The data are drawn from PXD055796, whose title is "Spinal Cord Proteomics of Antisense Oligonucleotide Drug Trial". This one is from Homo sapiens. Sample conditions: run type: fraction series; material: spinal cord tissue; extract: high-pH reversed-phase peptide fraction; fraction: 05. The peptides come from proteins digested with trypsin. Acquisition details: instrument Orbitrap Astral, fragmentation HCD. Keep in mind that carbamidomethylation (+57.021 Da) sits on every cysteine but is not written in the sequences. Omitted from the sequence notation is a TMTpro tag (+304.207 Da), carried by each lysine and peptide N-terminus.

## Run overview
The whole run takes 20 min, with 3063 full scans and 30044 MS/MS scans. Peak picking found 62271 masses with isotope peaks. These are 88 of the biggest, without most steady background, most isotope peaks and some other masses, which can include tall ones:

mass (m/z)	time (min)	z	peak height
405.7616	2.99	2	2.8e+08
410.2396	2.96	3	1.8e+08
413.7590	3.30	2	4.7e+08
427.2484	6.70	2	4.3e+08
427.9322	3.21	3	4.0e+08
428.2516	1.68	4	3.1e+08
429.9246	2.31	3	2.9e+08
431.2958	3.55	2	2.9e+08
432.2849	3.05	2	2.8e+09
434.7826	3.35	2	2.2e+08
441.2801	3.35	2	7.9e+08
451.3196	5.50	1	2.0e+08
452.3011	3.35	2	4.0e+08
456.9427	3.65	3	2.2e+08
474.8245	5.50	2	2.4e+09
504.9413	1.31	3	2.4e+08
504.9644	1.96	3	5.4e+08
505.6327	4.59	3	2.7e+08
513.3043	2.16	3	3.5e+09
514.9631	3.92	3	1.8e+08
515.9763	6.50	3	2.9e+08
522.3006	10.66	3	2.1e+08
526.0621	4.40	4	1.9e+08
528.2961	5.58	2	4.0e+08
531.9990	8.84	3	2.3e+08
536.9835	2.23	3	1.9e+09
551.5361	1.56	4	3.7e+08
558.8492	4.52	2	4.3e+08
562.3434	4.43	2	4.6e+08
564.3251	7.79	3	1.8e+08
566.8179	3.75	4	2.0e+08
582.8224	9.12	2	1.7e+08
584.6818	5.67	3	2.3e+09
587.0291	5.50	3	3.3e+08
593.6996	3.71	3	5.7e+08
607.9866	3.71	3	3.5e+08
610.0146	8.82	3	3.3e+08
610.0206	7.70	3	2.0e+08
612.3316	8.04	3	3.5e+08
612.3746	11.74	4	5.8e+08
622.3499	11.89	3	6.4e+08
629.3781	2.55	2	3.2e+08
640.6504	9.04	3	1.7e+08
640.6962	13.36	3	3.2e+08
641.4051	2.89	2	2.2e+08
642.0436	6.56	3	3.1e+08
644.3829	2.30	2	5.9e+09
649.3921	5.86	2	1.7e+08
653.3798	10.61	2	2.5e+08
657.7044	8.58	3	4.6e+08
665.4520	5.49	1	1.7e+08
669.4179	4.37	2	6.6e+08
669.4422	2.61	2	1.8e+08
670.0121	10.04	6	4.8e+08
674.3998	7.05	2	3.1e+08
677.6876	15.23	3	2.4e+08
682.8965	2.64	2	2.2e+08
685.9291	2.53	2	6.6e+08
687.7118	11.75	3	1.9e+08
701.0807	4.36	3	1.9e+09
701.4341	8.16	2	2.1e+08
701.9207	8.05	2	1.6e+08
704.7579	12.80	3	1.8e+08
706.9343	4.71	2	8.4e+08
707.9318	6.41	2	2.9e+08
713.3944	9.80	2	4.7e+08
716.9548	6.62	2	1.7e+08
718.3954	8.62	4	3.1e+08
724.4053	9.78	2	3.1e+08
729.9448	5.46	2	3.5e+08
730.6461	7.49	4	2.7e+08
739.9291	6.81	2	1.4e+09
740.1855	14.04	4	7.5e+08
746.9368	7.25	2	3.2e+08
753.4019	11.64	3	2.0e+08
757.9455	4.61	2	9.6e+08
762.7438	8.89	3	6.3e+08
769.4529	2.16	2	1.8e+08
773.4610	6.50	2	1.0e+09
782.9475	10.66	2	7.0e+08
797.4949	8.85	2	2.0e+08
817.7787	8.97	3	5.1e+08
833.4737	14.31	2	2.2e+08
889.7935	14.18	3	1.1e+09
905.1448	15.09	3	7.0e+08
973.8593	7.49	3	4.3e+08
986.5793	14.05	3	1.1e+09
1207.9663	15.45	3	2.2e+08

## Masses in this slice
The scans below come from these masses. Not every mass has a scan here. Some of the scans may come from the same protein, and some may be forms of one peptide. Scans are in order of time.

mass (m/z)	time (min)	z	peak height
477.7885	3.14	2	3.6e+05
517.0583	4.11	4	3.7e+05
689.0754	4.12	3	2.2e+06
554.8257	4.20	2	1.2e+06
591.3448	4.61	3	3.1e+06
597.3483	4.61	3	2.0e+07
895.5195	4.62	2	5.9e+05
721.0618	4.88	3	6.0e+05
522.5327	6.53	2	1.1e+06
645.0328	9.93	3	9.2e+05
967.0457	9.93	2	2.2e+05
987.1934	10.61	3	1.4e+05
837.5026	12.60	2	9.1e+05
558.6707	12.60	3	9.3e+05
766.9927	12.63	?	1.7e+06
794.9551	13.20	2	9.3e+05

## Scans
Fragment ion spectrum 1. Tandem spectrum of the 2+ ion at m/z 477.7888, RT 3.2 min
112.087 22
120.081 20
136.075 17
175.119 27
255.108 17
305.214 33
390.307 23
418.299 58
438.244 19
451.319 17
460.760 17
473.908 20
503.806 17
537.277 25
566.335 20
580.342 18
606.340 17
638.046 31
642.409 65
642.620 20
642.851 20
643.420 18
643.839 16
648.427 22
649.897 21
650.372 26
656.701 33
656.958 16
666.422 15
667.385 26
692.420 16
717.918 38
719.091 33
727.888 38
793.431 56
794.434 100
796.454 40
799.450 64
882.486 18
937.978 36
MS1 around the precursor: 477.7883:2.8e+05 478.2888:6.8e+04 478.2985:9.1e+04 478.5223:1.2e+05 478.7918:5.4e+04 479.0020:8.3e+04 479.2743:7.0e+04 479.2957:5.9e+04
Possible identities: unidentified

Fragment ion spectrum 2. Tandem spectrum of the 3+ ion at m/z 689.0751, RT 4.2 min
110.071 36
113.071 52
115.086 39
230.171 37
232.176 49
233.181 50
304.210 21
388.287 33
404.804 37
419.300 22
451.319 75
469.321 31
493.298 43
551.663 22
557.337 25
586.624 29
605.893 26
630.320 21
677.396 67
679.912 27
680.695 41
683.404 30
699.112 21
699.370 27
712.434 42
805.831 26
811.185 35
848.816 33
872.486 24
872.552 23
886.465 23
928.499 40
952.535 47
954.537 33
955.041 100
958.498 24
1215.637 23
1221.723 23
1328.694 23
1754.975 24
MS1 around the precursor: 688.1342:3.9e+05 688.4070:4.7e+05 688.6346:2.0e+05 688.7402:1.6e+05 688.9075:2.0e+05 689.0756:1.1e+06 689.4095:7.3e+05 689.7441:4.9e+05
Possible identities: {"KVTAETDFNK": "firm, 99%"}
Source protein: SRC kinase signaling inhibitor 1 (SRCIN1, Q9C0H9)
Identified fragments: 451.32 y1; 712.43 y3; 928.50 y5; 1328.69 y9; 469.32 b3 2+; 677.40 b7 2+; 1221.72 b6-NH3; 683.40 precursor-NH3 3+

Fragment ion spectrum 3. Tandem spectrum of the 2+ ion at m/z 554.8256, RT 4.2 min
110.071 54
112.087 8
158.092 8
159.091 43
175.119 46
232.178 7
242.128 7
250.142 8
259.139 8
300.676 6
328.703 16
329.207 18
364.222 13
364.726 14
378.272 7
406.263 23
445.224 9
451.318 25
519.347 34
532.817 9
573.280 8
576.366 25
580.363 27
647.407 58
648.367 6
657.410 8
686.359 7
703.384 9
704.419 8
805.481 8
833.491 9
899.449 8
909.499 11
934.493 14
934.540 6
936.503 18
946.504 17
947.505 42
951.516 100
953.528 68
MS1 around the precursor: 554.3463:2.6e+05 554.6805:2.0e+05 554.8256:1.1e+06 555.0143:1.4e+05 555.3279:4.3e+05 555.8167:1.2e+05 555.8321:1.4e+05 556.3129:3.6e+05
Possible identities: {"TLGAWTR": "firm, 99%"}
Source protein: Agrin (AGRN, O00468)
Identified fragments: 175.12 y1; 703.38 y6; 406.26 b1; 519.35 b2; 576.37 b3; 647.41 b4; 833.49 b5; 934.54 b6; 158.09 y1-NH3; 259.14 y2-NH3; 445.22 y3-NH3; 573.28 y5-NH3; 686.36 y6-NH3; 378.27 a1; 112.09 imm. R-NH3; 159.09 imm. W

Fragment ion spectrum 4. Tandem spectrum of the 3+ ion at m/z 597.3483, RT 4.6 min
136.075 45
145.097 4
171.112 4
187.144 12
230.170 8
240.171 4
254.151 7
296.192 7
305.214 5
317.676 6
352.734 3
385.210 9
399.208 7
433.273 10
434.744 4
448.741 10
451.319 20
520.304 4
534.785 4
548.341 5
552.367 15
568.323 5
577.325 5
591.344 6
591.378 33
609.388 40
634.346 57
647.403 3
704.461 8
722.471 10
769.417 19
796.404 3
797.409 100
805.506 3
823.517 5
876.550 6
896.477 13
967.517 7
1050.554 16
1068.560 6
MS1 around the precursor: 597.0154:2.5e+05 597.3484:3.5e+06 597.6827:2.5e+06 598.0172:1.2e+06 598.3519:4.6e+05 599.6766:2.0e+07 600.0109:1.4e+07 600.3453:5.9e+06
Possible identities: {"QSGGYVATIGTK": "firm, 99%"}
Source protein: Regucalcin (RGN, Q15493)
Identified fragments: 451.32 y1; 552.37 y2; 609.39 y3; 722.47 y4; 823.52 y5; 433.27 b1; 520.30 b2; 577.33 b3; 634.35 b4; 797.41 b5; 896.48 b6; 967.52 b7; 1068.56 b8; 591.38 y3-H2O; 296.19 y3-H2O 2+; 704.46 y4-H2O; 352.73 y4-H2O 2+; 805.51 y5-H2O; 876.55 y6-H2O; 1050.55 b8-H2O; 769.42 a5; 591.34 precursor-H2O 3+; 171.11 internal VA; 136.08 imm. Y; 305.21 cleaved tag

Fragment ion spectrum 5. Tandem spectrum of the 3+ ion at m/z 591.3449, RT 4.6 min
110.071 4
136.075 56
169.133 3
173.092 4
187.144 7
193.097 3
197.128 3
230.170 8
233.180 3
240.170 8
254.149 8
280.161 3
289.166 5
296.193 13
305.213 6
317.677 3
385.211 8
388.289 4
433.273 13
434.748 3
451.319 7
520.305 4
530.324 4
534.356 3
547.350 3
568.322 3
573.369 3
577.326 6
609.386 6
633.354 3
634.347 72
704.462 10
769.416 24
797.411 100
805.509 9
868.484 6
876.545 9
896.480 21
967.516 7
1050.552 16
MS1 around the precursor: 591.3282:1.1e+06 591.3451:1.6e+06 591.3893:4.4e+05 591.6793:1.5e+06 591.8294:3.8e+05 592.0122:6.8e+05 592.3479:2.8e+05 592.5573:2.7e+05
Compared with scan 4, this peptide measures about 18.01 Da lighter. The peaks in common include scan 4's b1, b2, b3, b4, b5, b6, b7 and y1. Moved by the same mass: that scan's y2 to 534.36, y4 to 704.46, y5 to 805.51.
Possible identities: {"QSGGYVATIGT[Dehydrated]K": "good, 85%", "QSGGYVAT[Dehydrated]IGTK": "speculative, 5%"}
Source protein: Regucalcin (RGN, Q15493)
Identified fragments, assuming the first: 451.32 y1; 534.36 y2; 296.19 y3 2+; 704.46 y4; 805.51 y5; 876.55 y6; 433.27 b1; 520.31 b2; 577.33 b3; 634.35 b4; 797.41 b5; 896.48 b6; 967.52 b7; 573.37 y3-H2O; 1050.55 b8-H2O; 769.42 a5; 868.48 a6; 173.09 internal AT; 254.15 internal IGT[Dehydrated]; 136.08 imm. Y; 305.21 cleaved tag

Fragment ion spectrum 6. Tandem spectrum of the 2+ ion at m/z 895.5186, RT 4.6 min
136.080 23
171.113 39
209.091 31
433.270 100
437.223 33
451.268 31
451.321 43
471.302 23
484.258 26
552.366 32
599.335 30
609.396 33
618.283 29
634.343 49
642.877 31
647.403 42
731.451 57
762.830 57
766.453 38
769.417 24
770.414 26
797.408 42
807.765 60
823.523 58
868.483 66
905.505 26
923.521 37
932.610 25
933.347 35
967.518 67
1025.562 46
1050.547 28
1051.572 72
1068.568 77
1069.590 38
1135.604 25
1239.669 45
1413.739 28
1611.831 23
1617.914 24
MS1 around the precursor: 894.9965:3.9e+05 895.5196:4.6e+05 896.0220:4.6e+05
The same neutral mass as scan 4, at another charge and at about the same time. Shared peaks include scan 4's b4, b5, b7, b8, y1, y2, y3 and y5.
Possible identities: {"QSGGYVATIGTK": "firm, 99%"}
Source protein: Regucalcin (RGN, Q15493)
Identified fragments: 451.32 y1; 552.37 y2; 609.40 y3; 823.52 y5; 433.27 b1; 634.34 b4; 797.41 b5; 967.52 b7; 1068.57 b8; 1050.55 b8-H2O; 769.42 a5

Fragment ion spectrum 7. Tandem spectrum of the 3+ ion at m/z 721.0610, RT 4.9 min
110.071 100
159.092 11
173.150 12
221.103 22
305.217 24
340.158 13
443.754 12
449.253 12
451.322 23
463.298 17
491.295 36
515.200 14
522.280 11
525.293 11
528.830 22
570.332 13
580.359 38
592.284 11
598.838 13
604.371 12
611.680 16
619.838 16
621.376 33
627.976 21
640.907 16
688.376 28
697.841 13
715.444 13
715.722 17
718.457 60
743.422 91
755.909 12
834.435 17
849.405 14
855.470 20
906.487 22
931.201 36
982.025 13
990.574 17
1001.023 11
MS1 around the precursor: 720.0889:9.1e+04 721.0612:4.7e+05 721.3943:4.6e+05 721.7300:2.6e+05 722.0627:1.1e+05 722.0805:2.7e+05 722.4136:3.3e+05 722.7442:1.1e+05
Possible identities: {"WIR[Deamidated]TQQHYYEK": "good, 85%"}
Source protein: Glycogen phosphorylase, muscle form (PYGM, P11217)
Identified fragments: 451.32 y1; 580.36 y2; 743.42 y3; 906.49 y4; 522.28 y5 2+; 491.30 b1; 604.37 b2; 990.57 b5; 619.84 b7-NH3 2+; 463.30 a1; 110.07 imm. H; 159.09 imm. W; 305.22 cleaved tag

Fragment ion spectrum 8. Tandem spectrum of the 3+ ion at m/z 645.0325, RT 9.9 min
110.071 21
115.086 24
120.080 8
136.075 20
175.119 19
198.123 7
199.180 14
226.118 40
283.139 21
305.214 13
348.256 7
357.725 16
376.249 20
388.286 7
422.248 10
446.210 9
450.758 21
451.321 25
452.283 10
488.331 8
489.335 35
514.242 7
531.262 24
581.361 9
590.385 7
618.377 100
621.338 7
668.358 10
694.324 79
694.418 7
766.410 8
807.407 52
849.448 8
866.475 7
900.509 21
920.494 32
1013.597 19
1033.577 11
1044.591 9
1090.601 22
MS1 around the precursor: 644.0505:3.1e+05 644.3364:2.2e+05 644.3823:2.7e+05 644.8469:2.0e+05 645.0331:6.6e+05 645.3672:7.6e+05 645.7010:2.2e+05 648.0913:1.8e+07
Possible identities: {"ALEPQGLLLYNGNAR": "firm, 99%"}
Source protein: Agrin (AGRN, O00468)
Identified fragments: 175.12 y1; 531.26 y5; 694.32 y6; 807.41 y7; 920.49 y8; 1033.58 y9; 1090.60 y10; 376.25 b1; 489.34 b2; 618.38 b3; 900.51 b6; 1013.60 b7; 348.26 a1; 590.39 a3; 198.12 internal PQ-CO; 226.12 internal PQ; 283.14 internal PQG; 136.08 imm. Y; 305.21 cleaved tag

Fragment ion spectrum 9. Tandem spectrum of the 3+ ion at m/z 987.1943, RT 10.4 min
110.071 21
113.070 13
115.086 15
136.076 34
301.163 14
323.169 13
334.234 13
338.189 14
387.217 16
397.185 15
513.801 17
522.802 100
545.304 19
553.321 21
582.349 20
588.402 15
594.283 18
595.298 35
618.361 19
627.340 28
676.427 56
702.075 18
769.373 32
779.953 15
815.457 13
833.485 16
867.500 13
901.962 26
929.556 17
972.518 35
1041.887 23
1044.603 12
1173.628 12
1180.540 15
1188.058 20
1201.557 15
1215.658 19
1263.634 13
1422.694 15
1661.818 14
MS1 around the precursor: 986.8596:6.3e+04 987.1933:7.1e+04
Possible identities: {"AAGGGGPLYGDGYGFRLPPSSPQK at M+2": "tentative, 40%"}
Source protein: SRC kinase signaling inhibitor 1 (SRCIN1, Q9C0H9), if the peptide is right
Identified fragments: 676.43 y3; 1044.60 y7; 522.80 y7 2+; 618.36 b5; 833.49 y5-NH3; 929.56 y6-H2O; 513.80 y7-H2O 2+; 867.50 b8-H2O; 1422.69 b13-H2O; 136.08 imm. Y

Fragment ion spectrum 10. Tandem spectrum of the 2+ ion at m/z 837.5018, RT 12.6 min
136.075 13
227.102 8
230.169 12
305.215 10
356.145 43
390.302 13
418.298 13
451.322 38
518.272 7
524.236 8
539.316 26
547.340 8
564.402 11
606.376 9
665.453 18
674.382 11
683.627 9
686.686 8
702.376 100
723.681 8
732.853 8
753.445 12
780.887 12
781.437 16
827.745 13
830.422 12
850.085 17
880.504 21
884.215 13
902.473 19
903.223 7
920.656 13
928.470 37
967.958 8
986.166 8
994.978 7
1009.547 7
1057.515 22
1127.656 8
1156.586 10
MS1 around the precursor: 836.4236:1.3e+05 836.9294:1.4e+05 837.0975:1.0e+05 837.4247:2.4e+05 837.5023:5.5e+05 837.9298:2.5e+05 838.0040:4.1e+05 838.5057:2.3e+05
Possible identities: {"IESFVETLK": "firm, 99%"}
Source protein: Translation initiation factor eIF2B subunit beta (EIF2B2, P49770)
Identified fragments: 451.32 y1; 564.40 y2; 665.45 y3; 1127.66 y7; 418.30 b1; 547.34 b2; 781.44 b4; 880.50 b5; 1009.55 b6; 390.30 a1; 606.38 a3; 753.45 a4; 305.22 cleaved tag

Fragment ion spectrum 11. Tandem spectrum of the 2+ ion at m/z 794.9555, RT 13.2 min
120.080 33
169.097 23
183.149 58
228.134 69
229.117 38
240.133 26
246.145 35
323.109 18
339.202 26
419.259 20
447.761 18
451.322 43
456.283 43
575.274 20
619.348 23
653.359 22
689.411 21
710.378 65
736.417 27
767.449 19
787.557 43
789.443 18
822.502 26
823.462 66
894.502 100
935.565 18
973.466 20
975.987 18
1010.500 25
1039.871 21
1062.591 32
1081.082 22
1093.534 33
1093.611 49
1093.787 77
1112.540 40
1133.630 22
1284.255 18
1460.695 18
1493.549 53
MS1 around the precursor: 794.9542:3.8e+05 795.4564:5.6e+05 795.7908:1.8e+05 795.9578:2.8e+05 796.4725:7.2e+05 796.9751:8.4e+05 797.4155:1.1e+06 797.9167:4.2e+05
Possible identities: {"NSFGLAPAAPLQV": "firm, 99%"}
Source protein: AP-1 complex subunit beta-1 (AP1B1, Q10567)
Identified fragments: 246.15 y2; 456.28 y4; 419.26 b1; 653.36 b3; 710.38 b4; 823.46 b5; 894.50 b6; 1062.59 b8; 1133.63 b9; 228.13 y2-H2O; 229.12 y2-NH3; 240.13 internal APA; 339.20 internal PLQ; 120.08 imm. F

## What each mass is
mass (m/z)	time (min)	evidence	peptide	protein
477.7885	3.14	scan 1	unknown	-
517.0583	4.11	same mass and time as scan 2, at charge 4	KVTAETDFNK	SRCIN1
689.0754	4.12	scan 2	KVTAETDFNK	SRCIN1
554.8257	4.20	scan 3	TLGAWTR	AGRN
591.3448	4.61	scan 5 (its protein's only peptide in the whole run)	QSGGYVATIGT[Dehydrated]K (site uncertain)	RGN (rests on one peptide)
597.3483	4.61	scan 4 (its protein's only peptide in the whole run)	QSGGYVATIGTK	RGN (rests on one peptide)
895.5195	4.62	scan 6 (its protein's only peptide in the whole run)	QSGGYVATIGTK	RGN (rests on one peptide)
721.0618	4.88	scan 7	WIR[Deamidated]TQQHYYEK	PYGM
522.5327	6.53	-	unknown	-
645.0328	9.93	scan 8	ALEPQGLLLYNGNAR	AGRN
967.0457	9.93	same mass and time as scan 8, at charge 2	ALEPQGLLLYNGNAR	AGRN
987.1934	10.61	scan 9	AAGGGGPLYGDGYGFRLPPSSPQK at M+2 (only a guess)	SRCIN1, if the peptide is right
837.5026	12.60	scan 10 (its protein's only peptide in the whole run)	IESFVETLK	EIF2B2 (rests on one peptide)
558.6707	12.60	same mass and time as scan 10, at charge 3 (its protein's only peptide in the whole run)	IESFVETLK	EIF2B2 (rests on one peptide)
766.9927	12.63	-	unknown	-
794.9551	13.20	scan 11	NSFGLAPAAPLQV	AP1B1

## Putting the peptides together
- Scans 3 and 8: 2 peptides of Agrin (AGRN, O00468). These scans cover residues 1402-1416 and 1720-1726 of its 2068 residues.